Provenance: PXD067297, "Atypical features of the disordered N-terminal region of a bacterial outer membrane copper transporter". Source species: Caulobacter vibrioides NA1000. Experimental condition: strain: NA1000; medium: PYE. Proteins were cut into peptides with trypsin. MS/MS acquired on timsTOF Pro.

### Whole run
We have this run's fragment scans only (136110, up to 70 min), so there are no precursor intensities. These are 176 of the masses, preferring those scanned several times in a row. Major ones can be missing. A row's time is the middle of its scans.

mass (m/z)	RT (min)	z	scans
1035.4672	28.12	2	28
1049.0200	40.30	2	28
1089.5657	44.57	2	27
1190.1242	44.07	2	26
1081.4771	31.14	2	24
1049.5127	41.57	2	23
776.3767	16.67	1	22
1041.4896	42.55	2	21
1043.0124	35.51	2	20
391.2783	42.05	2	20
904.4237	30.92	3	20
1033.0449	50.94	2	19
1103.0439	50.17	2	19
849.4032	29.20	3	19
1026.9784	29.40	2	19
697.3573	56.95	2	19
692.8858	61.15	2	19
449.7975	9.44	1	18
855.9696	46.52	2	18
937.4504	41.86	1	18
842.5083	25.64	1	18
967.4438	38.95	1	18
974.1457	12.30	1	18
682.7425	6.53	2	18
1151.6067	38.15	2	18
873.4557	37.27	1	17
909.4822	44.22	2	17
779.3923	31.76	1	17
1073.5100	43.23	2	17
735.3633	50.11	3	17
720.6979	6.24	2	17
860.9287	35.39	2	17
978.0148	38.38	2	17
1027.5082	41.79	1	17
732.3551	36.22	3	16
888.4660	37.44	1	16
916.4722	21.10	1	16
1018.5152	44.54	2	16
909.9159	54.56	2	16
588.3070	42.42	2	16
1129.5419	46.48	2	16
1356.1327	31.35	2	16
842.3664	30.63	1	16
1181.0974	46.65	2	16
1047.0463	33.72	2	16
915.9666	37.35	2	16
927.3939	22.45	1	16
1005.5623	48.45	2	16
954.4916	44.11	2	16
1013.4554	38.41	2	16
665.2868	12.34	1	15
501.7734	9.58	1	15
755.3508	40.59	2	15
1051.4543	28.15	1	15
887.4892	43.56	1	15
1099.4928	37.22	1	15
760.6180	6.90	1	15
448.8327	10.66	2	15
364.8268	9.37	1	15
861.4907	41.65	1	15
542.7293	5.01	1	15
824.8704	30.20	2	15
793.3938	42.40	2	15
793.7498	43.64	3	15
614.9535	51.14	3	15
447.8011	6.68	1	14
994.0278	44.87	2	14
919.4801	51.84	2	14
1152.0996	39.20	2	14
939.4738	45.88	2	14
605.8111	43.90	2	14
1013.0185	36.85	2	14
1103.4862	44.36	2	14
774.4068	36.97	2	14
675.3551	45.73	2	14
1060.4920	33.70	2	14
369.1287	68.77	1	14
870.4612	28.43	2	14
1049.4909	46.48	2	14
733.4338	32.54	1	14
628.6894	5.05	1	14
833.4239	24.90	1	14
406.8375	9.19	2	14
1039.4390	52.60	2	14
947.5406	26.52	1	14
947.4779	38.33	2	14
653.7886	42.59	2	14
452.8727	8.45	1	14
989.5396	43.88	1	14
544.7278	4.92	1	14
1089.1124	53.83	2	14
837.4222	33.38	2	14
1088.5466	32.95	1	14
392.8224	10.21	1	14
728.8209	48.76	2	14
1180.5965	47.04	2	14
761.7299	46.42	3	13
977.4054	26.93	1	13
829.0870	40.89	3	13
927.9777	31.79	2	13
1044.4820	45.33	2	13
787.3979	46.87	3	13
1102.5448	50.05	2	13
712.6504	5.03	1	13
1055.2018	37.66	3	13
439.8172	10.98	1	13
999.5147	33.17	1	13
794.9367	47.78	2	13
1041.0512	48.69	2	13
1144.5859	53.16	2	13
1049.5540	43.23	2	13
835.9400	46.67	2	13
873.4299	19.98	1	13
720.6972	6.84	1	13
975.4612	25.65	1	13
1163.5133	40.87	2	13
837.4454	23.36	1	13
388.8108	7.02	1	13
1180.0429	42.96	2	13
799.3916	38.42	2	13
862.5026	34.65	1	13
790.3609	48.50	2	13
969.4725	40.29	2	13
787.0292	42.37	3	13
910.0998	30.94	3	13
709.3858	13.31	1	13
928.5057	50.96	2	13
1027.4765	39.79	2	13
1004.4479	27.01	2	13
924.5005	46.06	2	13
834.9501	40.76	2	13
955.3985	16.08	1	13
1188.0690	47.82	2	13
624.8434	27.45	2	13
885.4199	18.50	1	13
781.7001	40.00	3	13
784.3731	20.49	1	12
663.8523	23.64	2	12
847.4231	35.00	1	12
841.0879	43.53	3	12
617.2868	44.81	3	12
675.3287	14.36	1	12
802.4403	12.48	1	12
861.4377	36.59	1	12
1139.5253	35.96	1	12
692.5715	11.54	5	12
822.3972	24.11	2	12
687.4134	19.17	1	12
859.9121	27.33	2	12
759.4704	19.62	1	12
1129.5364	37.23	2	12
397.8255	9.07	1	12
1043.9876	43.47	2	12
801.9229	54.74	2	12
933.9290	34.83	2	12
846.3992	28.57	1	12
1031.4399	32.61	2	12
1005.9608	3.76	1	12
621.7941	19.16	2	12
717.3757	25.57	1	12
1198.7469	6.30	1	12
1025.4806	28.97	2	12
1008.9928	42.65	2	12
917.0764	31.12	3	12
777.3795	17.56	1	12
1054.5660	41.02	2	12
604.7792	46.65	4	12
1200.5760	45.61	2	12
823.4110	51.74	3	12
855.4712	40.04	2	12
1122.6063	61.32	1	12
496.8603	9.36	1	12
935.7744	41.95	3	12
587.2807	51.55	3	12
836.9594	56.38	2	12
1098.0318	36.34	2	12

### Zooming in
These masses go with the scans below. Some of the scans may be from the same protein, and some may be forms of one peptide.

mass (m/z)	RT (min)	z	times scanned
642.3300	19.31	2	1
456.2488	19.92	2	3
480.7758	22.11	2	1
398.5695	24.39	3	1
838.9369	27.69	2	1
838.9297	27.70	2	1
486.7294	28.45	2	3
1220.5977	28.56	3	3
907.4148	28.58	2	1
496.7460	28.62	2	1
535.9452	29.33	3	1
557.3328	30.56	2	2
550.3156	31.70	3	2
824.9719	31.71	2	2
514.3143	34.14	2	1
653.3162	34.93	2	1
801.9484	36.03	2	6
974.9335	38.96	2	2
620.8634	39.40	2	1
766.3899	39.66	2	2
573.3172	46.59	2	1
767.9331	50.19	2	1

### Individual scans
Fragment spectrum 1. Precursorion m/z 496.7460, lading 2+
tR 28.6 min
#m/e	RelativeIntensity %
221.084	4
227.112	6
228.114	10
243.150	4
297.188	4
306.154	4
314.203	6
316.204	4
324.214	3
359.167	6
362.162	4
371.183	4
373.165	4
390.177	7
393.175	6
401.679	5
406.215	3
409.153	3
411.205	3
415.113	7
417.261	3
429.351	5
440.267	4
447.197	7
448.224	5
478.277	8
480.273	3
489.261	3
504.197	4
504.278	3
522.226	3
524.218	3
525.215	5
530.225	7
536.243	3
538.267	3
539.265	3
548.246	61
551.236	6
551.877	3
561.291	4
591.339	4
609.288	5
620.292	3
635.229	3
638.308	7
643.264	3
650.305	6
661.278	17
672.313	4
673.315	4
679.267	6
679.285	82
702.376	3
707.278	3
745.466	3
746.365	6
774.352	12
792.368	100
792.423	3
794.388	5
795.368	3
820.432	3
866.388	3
Top candidate: SILMTGYAH (confidence 99%)
Ion assignments:
| m/z | ion |
|---|---|
| 227.112 | y_2 |
| 314.203 | b_3 |
| 390.177 | y_3 |
| 393.175 | internal-TGYA |
| 447.197 | y_4 |
| 548.246 | y_5 |
| 661.278 | y_6-H2O |
| 679.285 | y_6 |
| 774.352 | y_7-H2O |
| 792.368 | y_7 |

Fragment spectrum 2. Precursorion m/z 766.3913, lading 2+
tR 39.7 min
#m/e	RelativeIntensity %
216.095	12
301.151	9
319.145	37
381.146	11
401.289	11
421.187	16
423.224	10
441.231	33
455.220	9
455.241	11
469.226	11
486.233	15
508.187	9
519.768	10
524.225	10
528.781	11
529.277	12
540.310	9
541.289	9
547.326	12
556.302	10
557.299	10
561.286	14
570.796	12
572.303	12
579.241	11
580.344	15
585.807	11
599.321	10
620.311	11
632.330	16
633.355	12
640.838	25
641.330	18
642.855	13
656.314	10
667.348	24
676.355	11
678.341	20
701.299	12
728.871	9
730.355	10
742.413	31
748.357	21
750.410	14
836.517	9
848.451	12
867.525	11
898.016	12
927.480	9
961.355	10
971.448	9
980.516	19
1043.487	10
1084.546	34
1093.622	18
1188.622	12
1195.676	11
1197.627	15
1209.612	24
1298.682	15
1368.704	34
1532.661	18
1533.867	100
Top candidate: AAGTFGTDHLLLTASG (confidence 65%)
Ion assignments:
| m/z | ion |
|---|---|
| 216.095 | y_3-H2O |
| 301.151 | b_4 |
| 486.233 | b_10^2+ |
| 599.321 | b_12^2+ |
| 640.838 | b_13-H2O^2+ |
| 676.355 | b_14-H2O^2+ |
| 728.871 | b_15^2+ |
| 971.448 | b_10 |
| 1084.546 | b_11 |
| 1197.627 | b_12 |
| 1298.682 | b_13 |

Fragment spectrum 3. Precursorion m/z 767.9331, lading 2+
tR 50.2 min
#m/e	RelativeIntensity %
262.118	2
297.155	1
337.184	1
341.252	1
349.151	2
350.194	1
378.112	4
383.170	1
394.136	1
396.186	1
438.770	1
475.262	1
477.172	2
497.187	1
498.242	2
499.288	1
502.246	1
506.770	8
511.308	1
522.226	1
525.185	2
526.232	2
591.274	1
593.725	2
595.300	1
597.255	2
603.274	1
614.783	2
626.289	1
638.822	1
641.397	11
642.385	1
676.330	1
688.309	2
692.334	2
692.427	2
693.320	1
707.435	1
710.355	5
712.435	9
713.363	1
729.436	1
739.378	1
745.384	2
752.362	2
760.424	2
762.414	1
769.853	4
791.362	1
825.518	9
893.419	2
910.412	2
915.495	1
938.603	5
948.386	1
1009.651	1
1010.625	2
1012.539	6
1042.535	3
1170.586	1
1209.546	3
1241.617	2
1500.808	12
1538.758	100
Top candidate: TFNYALLAPQIVGK (confidence 90%)
Ion assignments:
| m/z | ion |
|---|---|
| 526.232 | b_4 |
| 641.397 | y_6 |
| 692.334 | b_6-H2O |
| 693.320 | b_6-NH3 |
| 710.355 | b_6 |
| 712.435 | y_7 |
| 825.518 | y_8 |
| 938.603 | y_9 |
| 1009.651 | y_10 |

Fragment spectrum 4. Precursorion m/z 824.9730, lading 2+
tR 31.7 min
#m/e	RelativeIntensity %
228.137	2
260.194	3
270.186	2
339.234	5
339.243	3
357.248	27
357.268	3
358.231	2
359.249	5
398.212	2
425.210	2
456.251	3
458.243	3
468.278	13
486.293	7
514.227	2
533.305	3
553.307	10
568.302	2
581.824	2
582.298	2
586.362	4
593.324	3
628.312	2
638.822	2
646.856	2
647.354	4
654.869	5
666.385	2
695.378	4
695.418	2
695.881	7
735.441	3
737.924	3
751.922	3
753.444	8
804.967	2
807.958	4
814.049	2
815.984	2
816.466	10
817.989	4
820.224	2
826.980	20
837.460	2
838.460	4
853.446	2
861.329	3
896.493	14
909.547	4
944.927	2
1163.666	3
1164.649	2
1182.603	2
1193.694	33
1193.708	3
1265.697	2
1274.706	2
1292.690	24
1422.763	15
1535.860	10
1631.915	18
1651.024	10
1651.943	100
Top candidate: LLNDNGLRPAVEPLK (confidence 99%)
Ion assignments:
| m/z | ion |
|---|---|
| 260.194 | y_2 |
| 357.248 | y_3 |
| 456.251 | b_4 |
| 468.278 | y_4-H2O |
| 486.293 | y_4 |
| 646.856 | b_12^2+ |
| 654.869 | y_12^2+ |
| 695.378 | b_13^2+ |
| 695.881 | b_13^2+ isotope |
| 735.441 | y_7-H2O |
| 751.922 | b_14^2+ |
| 753.444 | y_7 |
| 816.466 | precursor-NH3^2+ |
| 896.493 | b_8 |
| 909.547 | y_8 |
| 1163.666 | b_11 |
| 1193.694 | y_11 |
| 1274.706 | b_12-H2O |
| 1292.690 | b_12 |
| 1422.763 | y_13 |
| 1535.860 | y_14 |

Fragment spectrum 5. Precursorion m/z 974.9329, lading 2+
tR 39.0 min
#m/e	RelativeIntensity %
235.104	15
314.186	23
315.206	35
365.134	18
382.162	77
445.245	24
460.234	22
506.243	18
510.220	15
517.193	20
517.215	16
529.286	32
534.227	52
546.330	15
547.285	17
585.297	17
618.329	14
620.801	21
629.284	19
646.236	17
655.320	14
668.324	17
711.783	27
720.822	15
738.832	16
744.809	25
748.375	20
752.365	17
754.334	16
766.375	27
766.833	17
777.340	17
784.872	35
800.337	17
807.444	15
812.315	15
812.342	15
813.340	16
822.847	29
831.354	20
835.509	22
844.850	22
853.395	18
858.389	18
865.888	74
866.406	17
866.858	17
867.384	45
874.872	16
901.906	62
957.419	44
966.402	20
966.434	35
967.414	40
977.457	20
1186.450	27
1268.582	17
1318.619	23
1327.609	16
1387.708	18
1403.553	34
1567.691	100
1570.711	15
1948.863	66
Top candidate: SILMTGYAHYMGNQYAE (confidence 99%)
Ion assignments:
| m/z | ion |
|---|---|
| 382.162 | y_3 |
| 445.245 | b_4 |
| 510.220 | y_4 |
| 585.297 | b_6-H2O |
| 748.375 | b_7-H2O |
| 766.375 | b_7 |
| 812.315 | y_7 |
| 865.888 | b_15^2+ |
| 874.872 | y_15^2+ |
| 966.434 | precursor-NH3^2+ |
| 1268.582 | b_11 |
| 1403.553 | y_12 |
| 1567.691 | b_14 |

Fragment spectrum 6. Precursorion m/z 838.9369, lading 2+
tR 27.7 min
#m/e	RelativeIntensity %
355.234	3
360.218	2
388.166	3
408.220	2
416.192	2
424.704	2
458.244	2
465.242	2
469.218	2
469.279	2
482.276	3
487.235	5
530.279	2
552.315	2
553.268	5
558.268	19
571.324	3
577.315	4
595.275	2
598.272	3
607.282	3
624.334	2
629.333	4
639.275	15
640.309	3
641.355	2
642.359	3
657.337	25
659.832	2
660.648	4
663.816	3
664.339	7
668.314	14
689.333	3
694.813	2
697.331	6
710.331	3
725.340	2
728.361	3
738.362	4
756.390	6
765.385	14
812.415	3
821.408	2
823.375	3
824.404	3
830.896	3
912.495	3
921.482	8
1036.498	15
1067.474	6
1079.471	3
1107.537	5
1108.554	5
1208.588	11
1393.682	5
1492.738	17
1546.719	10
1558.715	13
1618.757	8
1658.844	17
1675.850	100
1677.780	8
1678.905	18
Top candidate: LAVGQTADGVTSYAAPR (confidence 99%)
Ion assignments:
| m/z | ion |
|---|---|
| 469.279 | b_5 |
| 552.315 | b_6-H2O |
| 577.315 | y_5 |
| 624.334 | b_7-NH3 |
| 641.355 | b_7 |
| 659.832 | y_13-H2O^2+ |
| 664.339 | y_6 |
| 697.331 | y_14^2+ |
| 738.362 | y_15-NH3^2+ |
| 756.390 | b_8 |
| 765.385 | y_7 |
| 912.495 | b_10 |
| 921.482 | y_9 |
| 1036.498 | y_10 |
| 1107.537 | y_11 |
| 1208.588 | y_12 |
| 1393.682 | y_14 |
| 1492.738 | y_15 |

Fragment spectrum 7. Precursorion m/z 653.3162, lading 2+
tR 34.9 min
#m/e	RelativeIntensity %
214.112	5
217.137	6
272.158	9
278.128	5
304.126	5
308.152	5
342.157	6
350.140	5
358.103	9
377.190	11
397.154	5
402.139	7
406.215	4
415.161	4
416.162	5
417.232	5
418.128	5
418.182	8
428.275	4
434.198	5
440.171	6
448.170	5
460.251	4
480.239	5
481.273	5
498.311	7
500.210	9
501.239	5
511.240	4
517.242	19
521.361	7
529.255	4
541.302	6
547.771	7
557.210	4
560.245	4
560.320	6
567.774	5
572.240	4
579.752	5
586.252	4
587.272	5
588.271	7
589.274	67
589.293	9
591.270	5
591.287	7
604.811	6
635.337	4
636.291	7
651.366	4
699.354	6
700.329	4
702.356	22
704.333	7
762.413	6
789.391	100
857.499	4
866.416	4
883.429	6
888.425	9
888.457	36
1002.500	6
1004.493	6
Top candidate: ATMNVSLPDAMR (confidence 99%)
Ion assignments:
| m/z | ion |
|---|---|
| 415.161 | internal-PDAM |
| 500.210 | b_5-NH3 |
| 517.242 | b_5 |
| 589.274 | y_5 |
| 700.329 | b_7-NH3 |
| 702.356 | y_6 |
| 789.391 | y_7 |
| 888.457 | y_8 |
| 1002.500 | y_9 |

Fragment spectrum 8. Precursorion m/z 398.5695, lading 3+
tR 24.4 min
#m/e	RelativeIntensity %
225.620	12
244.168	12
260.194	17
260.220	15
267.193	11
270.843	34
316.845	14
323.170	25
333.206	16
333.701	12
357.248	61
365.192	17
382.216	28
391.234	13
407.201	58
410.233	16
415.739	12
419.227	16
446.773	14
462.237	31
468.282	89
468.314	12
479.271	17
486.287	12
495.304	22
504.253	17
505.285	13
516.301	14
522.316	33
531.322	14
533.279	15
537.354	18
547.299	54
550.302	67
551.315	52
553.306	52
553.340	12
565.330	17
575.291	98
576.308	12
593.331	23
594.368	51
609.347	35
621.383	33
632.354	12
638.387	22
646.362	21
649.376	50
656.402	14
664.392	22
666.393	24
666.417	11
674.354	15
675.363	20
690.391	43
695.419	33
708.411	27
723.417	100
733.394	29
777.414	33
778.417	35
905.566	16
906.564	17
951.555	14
Compared with scan 4, this peptide measures about 455.24 Da lighter. Shared peaks include scan 4's y_2, y_3 and y_4. Moved by the same mass, divided by the ion's charge: scan 4's b_11 to 708.411 (b_7 here), b_12^2+ to 419.227 (b_8^2+ here).
Top candidate: NGLRPAVEPLK (confidence 98%)
Ion assignments:
| m/z | ion |
|---|---|
| 260.194 | y_2 |
| 357.248 | y_3 |
| 410.233 | b_8-H2O^2+ |
| 419.227 | b_8^2+ |
| 446.773 | y_8-NH3^2+ |
| 468.282 | y_4-H2O |
| 486.287 | y_4 |
| 531.322 | y_10-H2O^2+ |
| 609.347 | b_6 |
| 638.387 | y_6-H2O |
| 656.402 | y_6 |
| 690.391 | b_7-H2O |
| 708.411 | b_7 |

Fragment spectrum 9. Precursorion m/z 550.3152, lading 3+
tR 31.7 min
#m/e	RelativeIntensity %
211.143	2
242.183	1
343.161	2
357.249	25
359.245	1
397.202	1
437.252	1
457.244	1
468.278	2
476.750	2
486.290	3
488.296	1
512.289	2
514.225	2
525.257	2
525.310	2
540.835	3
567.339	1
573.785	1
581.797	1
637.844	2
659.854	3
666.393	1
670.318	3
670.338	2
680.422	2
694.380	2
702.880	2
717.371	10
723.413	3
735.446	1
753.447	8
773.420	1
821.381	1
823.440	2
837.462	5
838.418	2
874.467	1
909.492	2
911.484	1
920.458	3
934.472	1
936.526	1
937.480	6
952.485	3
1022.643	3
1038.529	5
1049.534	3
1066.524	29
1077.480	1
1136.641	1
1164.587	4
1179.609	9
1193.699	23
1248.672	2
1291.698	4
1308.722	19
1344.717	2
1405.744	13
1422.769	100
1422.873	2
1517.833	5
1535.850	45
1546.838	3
Same neutral mass as scan 4, in a different charge state and at about the same time. Recurring here: that scan's y_3, y_4, y_7, y_11, y_13 and y_14.
Top candidate: LLNDNGLRPAVEPLK (confidence 99%)
Ion assignments:
| m/z | ion |
|---|---|
| 211.143 | internal-PL |
| 343.161 | internal-LND |
| 357.249 | y_3 |
| 468.278 | y_4-H2O |
| 486.290 | y_4 |
| 637.844 | b_12-H2O^2+ |
| 702.880 | y_13-H2O^2+ |
| 735.446 | y_7-H2O |
| 753.447 | y_7 |
| 1022.643 | y_9 |
| 1193.699 | y_11 |
| 1291.698 | y_12-NH3 |
| 1308.722 | y_12 |
| 1405.744 | y_13-NH3 |
| 1422.769 | y_13 |
| 1517.833 | y_14-H2O |
| 1535.850 | y_14 |

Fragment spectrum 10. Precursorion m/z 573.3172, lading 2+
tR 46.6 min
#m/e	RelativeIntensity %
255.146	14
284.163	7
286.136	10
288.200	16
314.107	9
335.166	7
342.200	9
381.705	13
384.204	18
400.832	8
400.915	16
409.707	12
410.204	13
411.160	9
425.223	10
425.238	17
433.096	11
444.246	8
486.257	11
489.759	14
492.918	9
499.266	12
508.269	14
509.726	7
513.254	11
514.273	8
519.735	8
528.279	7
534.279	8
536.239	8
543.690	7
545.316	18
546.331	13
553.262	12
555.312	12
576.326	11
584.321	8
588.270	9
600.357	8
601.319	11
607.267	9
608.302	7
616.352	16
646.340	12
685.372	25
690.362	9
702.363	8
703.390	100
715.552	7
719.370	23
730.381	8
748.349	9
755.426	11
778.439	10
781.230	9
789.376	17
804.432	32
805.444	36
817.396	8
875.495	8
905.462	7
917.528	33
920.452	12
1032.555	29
Top candidate: LDLTSAWALR (confidence 99%)
Ion assignments:
| m/z | ion |
|---|---|
| 288.200 | y_2 |
| 342.200 | b_3 |
| 425.238 | b_4-H2O |
| 508.269 | y_9-NH3^2+ |
| 545.316 | y_4 |
| 601.319 | b_6 |
| 616.352 | y_5 |
| 685.372 | y_6-H2O |
| 703.390 | y_6 |
| 804.432 | y_7 |
| 917.528 | y_8 |
| 1032.555 | y_9 |

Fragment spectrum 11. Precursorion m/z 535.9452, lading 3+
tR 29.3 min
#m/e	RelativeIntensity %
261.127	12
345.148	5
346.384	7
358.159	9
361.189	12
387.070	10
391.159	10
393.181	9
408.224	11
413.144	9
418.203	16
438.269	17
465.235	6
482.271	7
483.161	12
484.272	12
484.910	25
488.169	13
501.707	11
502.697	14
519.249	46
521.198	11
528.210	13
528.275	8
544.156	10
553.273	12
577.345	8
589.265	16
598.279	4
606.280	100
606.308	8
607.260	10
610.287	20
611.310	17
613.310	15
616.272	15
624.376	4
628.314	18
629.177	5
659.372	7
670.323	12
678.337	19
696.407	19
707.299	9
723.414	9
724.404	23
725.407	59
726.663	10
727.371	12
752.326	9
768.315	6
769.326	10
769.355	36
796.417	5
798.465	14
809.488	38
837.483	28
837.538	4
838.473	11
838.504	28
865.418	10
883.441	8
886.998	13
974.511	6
Top candidate: ERPVELLYSTGADR (confidence 99%)
Ion assignments:
| m/z | ion |
|---|---|
| 361.189 | y_3 |
| 418.203 | y_4 |
| 465.235 | internal-LYST |
| 482.271 | b_4 |
| 519.249 | y_5 |
| 589.265 | y_6-NH3 |
| 606.280 | y_6 |
| 611.310 | b_5 |
| 724.404 | b_6 |
| 752.326 | y_7-NH3 |
| 769.355 | y_7 |
| 809.488 | a_7 |
| 837.483 | b_7 |
| 865.418 | y_8-NH3 |

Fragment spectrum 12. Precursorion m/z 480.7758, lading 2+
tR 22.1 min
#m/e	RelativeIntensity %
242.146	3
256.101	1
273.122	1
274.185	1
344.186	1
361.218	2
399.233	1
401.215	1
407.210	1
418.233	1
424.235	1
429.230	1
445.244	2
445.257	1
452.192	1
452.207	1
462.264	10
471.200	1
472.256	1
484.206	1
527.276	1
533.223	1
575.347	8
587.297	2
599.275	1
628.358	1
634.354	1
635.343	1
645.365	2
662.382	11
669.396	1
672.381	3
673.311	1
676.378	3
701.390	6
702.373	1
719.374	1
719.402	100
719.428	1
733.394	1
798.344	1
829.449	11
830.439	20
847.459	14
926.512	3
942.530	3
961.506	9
Top candidate: LQGSLTSVR (confidence 99%)
Ion assignments:
| m/z | ion |
|---|---|
| 242.146 | b_2 |
| 274.185 | y_2 |
| 344.186 | y_3-NH3 |
| 361.218 | y_3 |
| 424.235 | y_8^2+ |
| 445.244 | y_4-NH3 |
| 462.264 | y_4 |
| 472.256 | precursor-NH3^2+ |
| 575.347 | y_5 |
| 662.382 | y_6 |
| 701.390 | y_7-H2O |
| 702.373 | y_7-NH3 |
| 719.402 | y_7 |
| 829.449 | y_8-H2O |
| 830.439 | y_8-NH3 |
| 847.459 | y_8 |

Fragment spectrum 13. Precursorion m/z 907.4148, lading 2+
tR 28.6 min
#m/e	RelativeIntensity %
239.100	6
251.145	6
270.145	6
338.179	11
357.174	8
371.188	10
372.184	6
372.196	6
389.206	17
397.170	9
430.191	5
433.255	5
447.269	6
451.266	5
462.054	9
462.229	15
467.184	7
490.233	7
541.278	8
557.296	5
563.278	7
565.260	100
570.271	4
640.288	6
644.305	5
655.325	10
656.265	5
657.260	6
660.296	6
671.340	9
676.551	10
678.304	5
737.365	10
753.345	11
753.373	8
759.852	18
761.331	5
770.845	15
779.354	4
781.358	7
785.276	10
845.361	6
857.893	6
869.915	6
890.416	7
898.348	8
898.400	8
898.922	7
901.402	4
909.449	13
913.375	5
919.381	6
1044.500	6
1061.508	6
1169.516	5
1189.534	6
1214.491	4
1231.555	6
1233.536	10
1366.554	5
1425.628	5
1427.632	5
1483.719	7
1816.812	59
Top candidate: VSTTPANDQFSTPATGYG (confidence 90%)
Ion assignments:
| m/z | ion |
|---|---|
| 239.100 | y_2 |
| 270.145 | b_3-H2O |
| 371.188 | b_4-H2O |
| 389.206 | b_4 |
| 397.170 | y_4 |
| 490.233 | internal-PATGY |
| 557.296 | b_6 |
| 565.260 | y_6 |
| 671.340 | b_7 |
| 753.345 | y_8 |
| 898.400 | precursor-H2O^2+ |
| 1061.508 | b_10 |
| 1231.555 | b_12-H2O |
| 1425.628 | y_14 |

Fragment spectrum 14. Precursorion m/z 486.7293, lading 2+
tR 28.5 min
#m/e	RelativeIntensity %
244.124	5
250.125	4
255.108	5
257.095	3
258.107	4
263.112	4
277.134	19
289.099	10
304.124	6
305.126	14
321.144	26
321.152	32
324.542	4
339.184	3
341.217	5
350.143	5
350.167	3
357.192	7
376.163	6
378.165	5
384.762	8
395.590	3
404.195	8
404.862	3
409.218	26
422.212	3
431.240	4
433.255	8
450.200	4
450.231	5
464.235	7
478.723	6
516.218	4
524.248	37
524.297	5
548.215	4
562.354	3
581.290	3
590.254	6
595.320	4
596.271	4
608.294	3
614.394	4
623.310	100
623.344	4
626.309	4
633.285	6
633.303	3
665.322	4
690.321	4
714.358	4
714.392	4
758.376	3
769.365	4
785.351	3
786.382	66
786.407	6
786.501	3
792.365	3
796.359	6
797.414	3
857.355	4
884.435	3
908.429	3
Top candidate: WYVDAYR (confidence 95%)
Ion assignments:
| m/z | ion |
|---|---|
| 321.152 | y_2-NH3 |
| 350.143 | b_2 |
| 378.165 | internal-YVD |
| 409.218 | y_3 |
| 524.248 | y_4 |
| 623.310 | y_5 |
| 769.365 | y_6-NH3 |
| 786.382 | y_6 |

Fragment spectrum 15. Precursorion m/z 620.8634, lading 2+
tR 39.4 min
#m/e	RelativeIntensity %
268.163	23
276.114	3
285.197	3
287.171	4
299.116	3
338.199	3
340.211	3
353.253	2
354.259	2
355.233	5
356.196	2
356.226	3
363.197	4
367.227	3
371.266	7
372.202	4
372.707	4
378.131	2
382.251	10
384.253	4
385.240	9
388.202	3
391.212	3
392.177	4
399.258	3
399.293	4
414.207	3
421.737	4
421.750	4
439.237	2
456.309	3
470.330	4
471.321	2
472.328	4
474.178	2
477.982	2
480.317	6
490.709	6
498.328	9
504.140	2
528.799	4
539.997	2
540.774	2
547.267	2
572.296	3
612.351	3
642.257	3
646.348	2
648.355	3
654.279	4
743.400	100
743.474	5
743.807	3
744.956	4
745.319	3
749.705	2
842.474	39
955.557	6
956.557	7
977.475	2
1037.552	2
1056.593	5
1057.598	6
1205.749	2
Top candidate: ALTIVPGVTVDR (confidence 85%)
Ion assignments:
| m/z | ion |
|---|---|
| 268.163 | b_3-H2O |
| 363.197 | y_7-H2O^2+ |
| 371.266 | a_4 |
| 372.202 | y_7^2+ |
| 399.258 | b_4 |
| 421.737 | y_8^2+ |
| 470.330 | a_5 |
| 480.317 | b_5-H2O |
| 498.328 | b_5 |
| 528.799 | y_10^2+ |
| 572.296 | y_5-NH3 |
| 612.351 | precursor-NH3^2+ |
| 646.348 | y_6 |
| 743.400 | y_7 |
| 842.474 | y_8 |
| 955.557 | y_9 |
| 1056.593 | y_10 |
| 1057.598 | y_10 isotope |

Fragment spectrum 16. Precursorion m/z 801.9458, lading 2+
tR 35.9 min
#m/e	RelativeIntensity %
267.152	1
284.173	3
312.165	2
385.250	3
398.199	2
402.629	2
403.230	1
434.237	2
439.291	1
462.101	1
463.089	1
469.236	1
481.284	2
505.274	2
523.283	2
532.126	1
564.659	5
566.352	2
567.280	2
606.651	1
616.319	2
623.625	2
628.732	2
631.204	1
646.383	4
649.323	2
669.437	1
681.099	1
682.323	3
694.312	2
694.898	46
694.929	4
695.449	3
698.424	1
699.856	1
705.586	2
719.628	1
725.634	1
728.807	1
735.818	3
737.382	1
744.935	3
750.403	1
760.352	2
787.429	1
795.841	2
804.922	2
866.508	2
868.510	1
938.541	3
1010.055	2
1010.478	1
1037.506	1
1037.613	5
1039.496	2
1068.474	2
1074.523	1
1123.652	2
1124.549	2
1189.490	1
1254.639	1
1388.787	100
Top candidate: no confident match

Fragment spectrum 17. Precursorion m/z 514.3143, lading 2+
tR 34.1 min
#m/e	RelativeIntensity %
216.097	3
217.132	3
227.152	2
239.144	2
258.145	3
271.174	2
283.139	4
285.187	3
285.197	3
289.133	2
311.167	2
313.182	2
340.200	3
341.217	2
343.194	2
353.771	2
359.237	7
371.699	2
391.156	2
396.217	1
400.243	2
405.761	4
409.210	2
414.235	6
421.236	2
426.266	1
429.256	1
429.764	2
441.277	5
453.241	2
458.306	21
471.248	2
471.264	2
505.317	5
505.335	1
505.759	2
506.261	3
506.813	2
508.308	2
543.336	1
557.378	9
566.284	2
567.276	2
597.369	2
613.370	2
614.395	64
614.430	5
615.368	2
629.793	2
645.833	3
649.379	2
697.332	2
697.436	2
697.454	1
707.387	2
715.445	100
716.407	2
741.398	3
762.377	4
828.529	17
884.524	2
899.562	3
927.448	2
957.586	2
Top candidate: AGALTGVVALR (confidence 99%)
Ion assignments:
| m/z | ion |
|---|---|
| 258.145 | internal-TGV |
| 271.174 | y_2-NH3 |
| 313.182 | b_4 |
| 343.194 | internal-GALT |
| 359.237 | y_3 |
| 396.217 | b_5-H2O |
| 405.761 | y_8-H2O^2+ |
| 414.235 | b_5 |
| 441.277 | y_4-NH3 |
| 453.241 | b_6-H2O |
| 458.306 | y_4 |
| 471.248 | b_6 |
| 505.317 | precursor-H2O^2+ |
| 557.378 | y_5 |
| 597.369 | y_6-NH3 |
| 614.395 | y_6 |
| 697.436 | y_7-H2O |
| 715.445 | y_7 |
| 828.529 | y_8 |
| 899.562 | y_9 |

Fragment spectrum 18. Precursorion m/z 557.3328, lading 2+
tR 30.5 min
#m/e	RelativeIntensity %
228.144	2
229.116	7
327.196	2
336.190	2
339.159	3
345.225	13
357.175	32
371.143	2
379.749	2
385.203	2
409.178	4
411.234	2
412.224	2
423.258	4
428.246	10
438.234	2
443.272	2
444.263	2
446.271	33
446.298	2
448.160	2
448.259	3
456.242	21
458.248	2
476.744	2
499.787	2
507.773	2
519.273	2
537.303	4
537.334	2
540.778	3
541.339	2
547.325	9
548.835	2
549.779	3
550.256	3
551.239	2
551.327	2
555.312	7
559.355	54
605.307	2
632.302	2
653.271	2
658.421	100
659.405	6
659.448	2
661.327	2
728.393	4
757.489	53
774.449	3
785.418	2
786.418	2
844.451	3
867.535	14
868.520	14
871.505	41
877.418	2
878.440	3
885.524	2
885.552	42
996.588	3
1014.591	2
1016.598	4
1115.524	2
Top candidate: VEQVVITGIR (confidence 99%)
Ion assignments:
| m/z | ion |
|---|---|
| 229.116 | b_2 |
| 345.225 | y_3 |
| 357.175 | b_3 |
| 428.246 | a_4 |
| 438.234 | b_4-H2O |
| 443.272 | y_8^2+ |
| 446.271 | y_4 |
| 456.242 | b_4 |
| 537.303 | b_5-H2O |
| 541.339 | y_5-H2O |
| 555.312 | b_5 |
| 559.355 | y_5 |
| 658.421 | y_6 |
| 757.489 | y_7 |
| 867.535 | y_8-H2O |
| 868.520 | y_8-NH3 |
| 885.552 | y_8 |
| 996.588 | y_9-H2O |
| 1014.591 | y_9 |

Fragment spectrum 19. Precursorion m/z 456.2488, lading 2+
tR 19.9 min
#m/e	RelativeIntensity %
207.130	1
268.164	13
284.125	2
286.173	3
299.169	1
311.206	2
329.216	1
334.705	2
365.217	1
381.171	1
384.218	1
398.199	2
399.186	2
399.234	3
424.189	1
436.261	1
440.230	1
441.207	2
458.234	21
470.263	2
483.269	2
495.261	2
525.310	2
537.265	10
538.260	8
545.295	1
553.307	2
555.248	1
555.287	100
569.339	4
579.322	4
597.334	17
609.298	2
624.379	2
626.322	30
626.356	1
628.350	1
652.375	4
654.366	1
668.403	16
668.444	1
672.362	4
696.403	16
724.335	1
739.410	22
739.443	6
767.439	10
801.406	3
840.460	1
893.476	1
Top candidate: ATLAPPGER (confidence 99%)
Ion assignments:
| m/z | ion |
|---|---|
| 268.164 | b_3-H2O |
| 284.125 | internal-PGE |
| 286.173 | b_3 |
| 436.261 | b_5-H2O |
| 440.230 | y_4-H2O |
| 441.207 | y_4-NH3 |
| 458.234 | y_4 |
| 538.260 | y_5-NH3 |
| 555.287 | y_5 |
| 609.298 | y_6-NH3 |
| 626.322 | y_6 |
| 739.410 | y_7 |
| 840.460 | y_8 |

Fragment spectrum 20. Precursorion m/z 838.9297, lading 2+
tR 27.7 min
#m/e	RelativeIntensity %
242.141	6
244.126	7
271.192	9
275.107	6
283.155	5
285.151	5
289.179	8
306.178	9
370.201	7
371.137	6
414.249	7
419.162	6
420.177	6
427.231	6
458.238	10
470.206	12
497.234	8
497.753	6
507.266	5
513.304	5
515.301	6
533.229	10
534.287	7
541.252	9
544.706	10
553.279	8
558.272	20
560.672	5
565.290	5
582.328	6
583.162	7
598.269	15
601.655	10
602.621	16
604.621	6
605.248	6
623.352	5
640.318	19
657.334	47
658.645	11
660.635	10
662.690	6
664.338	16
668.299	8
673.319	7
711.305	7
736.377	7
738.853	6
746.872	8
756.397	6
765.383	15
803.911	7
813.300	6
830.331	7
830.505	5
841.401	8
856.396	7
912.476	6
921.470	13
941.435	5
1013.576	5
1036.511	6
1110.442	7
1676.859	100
The same precursor as scan 6 and at about the same time. Shared peaks include that scan's b_8, b_10, y_6, y_7, y_9 and y_10.
Top candidate: LAVGQTADGVTSYAAPR (confidence 90%)
Ion assignments:
| m/z | ion |
|---|---|
| 414.249 | y_4 |
| 623.352 | b_7-H2O |
| 664.338 | y_6 |
| 746.872 | y_15^2+ |
| 756.397 | b_8 |
| 765.383 | y_7 |
| 912.476 | b_10 |
| 921.470 | y_9 |
| 1036.511 | y_10 |
| 1676.859 | precursor |

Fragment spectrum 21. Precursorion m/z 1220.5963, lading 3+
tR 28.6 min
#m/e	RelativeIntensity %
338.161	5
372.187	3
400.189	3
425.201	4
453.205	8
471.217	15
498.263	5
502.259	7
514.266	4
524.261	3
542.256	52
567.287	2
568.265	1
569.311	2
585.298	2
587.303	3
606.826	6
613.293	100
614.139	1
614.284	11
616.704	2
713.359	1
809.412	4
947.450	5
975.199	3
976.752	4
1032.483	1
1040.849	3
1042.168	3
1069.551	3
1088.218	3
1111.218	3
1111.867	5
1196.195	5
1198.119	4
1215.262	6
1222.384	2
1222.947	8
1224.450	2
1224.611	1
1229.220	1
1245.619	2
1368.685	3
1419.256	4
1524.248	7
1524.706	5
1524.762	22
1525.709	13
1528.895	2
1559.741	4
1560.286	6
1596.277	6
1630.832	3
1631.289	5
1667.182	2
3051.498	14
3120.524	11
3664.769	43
Top candidate: unassigned

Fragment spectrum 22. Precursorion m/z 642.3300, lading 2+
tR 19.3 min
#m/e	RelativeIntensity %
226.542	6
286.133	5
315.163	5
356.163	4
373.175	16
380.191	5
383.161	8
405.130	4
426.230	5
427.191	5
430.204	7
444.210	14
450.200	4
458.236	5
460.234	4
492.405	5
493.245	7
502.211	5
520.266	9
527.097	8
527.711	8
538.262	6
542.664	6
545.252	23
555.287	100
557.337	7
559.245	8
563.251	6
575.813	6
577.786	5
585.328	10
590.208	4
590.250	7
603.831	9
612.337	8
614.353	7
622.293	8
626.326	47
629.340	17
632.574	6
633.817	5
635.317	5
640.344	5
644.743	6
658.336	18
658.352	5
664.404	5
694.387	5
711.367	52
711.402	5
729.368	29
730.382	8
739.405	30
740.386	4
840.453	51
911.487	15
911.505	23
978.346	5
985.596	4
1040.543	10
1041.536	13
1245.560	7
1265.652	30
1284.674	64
Relative to scan 19, this peptide measures about 372.16 Da heavier. Shared peaks include that scan's y_4, y_5, y_6, y_7 and y_8. Shifted by that mass: scan 19's b_3 to 658.336 (b_6 here).
Top candidate: DKEATLAPPGER (confidence 99%)
Ion assignments:
| m/z | ion |
|---|---|
| 373.175 | b_3 |
| 444.210 | b_4 |
| 458.236 | y_4 |
| 538.262 | y_5-NH3 |
| 545.252 | b_5 |
| 555.287 | y_5 |
| 575.813 | y_11-H2O^2+ |
| 626.326 | y_6 |
| 633.817 | precursor-NH3^2+ |
| 658.336 | b_6 |
| 711.367 | b_7-H2O |
| 729.368 | b_7 |
| 739.405 | y_7 |
| 840.453 | y_8 |
| 911.487 | y_9 |
| 1040.543 | y_10 |

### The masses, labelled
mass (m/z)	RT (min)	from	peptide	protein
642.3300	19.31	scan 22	DKEATLAPPGER	bamD
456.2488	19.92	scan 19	ATLAPPGER	bamD
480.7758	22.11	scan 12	LQGSLTSVR	Iron-regulated outer membrane virulence protein (A0A0H3C8V7)
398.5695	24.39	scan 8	NGLRPAVEPLK	bamD
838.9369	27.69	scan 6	LAVGQTADGVTSYAAPR	Iron-regulated outer membrane virulence protein (A0A0H3C8V7)
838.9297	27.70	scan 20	LAVGQTADGVTSYAAPR	Iron-regulated outer membrane virulence protein (A0A0H3C8V7)
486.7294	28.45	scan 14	WYVDAYR	bamD
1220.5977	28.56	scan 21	not assigned	-
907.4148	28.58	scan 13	VSTTPANDQFSTPATGYG	Iron-regulated outer membrane virulence protein (A0A0H3C8V7)
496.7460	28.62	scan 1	SILMTGYAH	bamD
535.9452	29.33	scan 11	ERPVELLYSTGADR	bamD
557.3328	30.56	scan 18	VEQVVITGIR	nagA
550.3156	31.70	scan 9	LLNDNGLRPAVEPLK	bamD
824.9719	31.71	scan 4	LLNDNGLRPAVEPLK	bamD
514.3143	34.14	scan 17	AGALTGVVALR	Iron-regulated outer membrane virulence protein (A0A0H3C8V7)
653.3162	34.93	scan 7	ATMNVSLPDAMR	parD4
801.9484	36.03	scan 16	not assigned	-
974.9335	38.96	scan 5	SILMTGYAHYMGNQYAE	bamD
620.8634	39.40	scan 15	ALTIVPGVTVDR	nagA
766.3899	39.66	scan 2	AAGTFGTDHLLLTASG (uncertain)	Iron-regulated outer membrane virulence protein (A0A0H3C8V7), if the peptide is right
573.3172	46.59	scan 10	LDLTSAWALR	Iron-regulated outer membrane virulence protein (A0A0H3C8V7)
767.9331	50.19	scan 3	TFNYALLAPQIVGK	nagA

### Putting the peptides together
- Scans 1, 4, 5, 8, 9, 11, 14, 19 and 22: 8 peptides of Outer membrane protein assembly factor BamD (bamD, Q9A6U9). These scans cover residues 38-51, 80-96, 246-267 and 282-293 of its 305 residues.
- Scans 3, 15 and 18: 3 peptides of N-acetyl-glucosamine/N-acetyl-chitin oligosaccharide outer membrane transporter nagA (nagA, A0A0H3C6W8). These scans cover residues 33-42, 78-89 and 130-143 of its 889 residues.
- Scans 6, 10, 12, 13, 17 and 20: 5 peptides of Iron-regulated outer membrane virulence protein (CCNA_01196, A0A0H3C8V7). These scans cover residues 129-139, 209-217, 277-294, 526-535 and 633-649 of its 659 residues. Scan 2 may belong here too.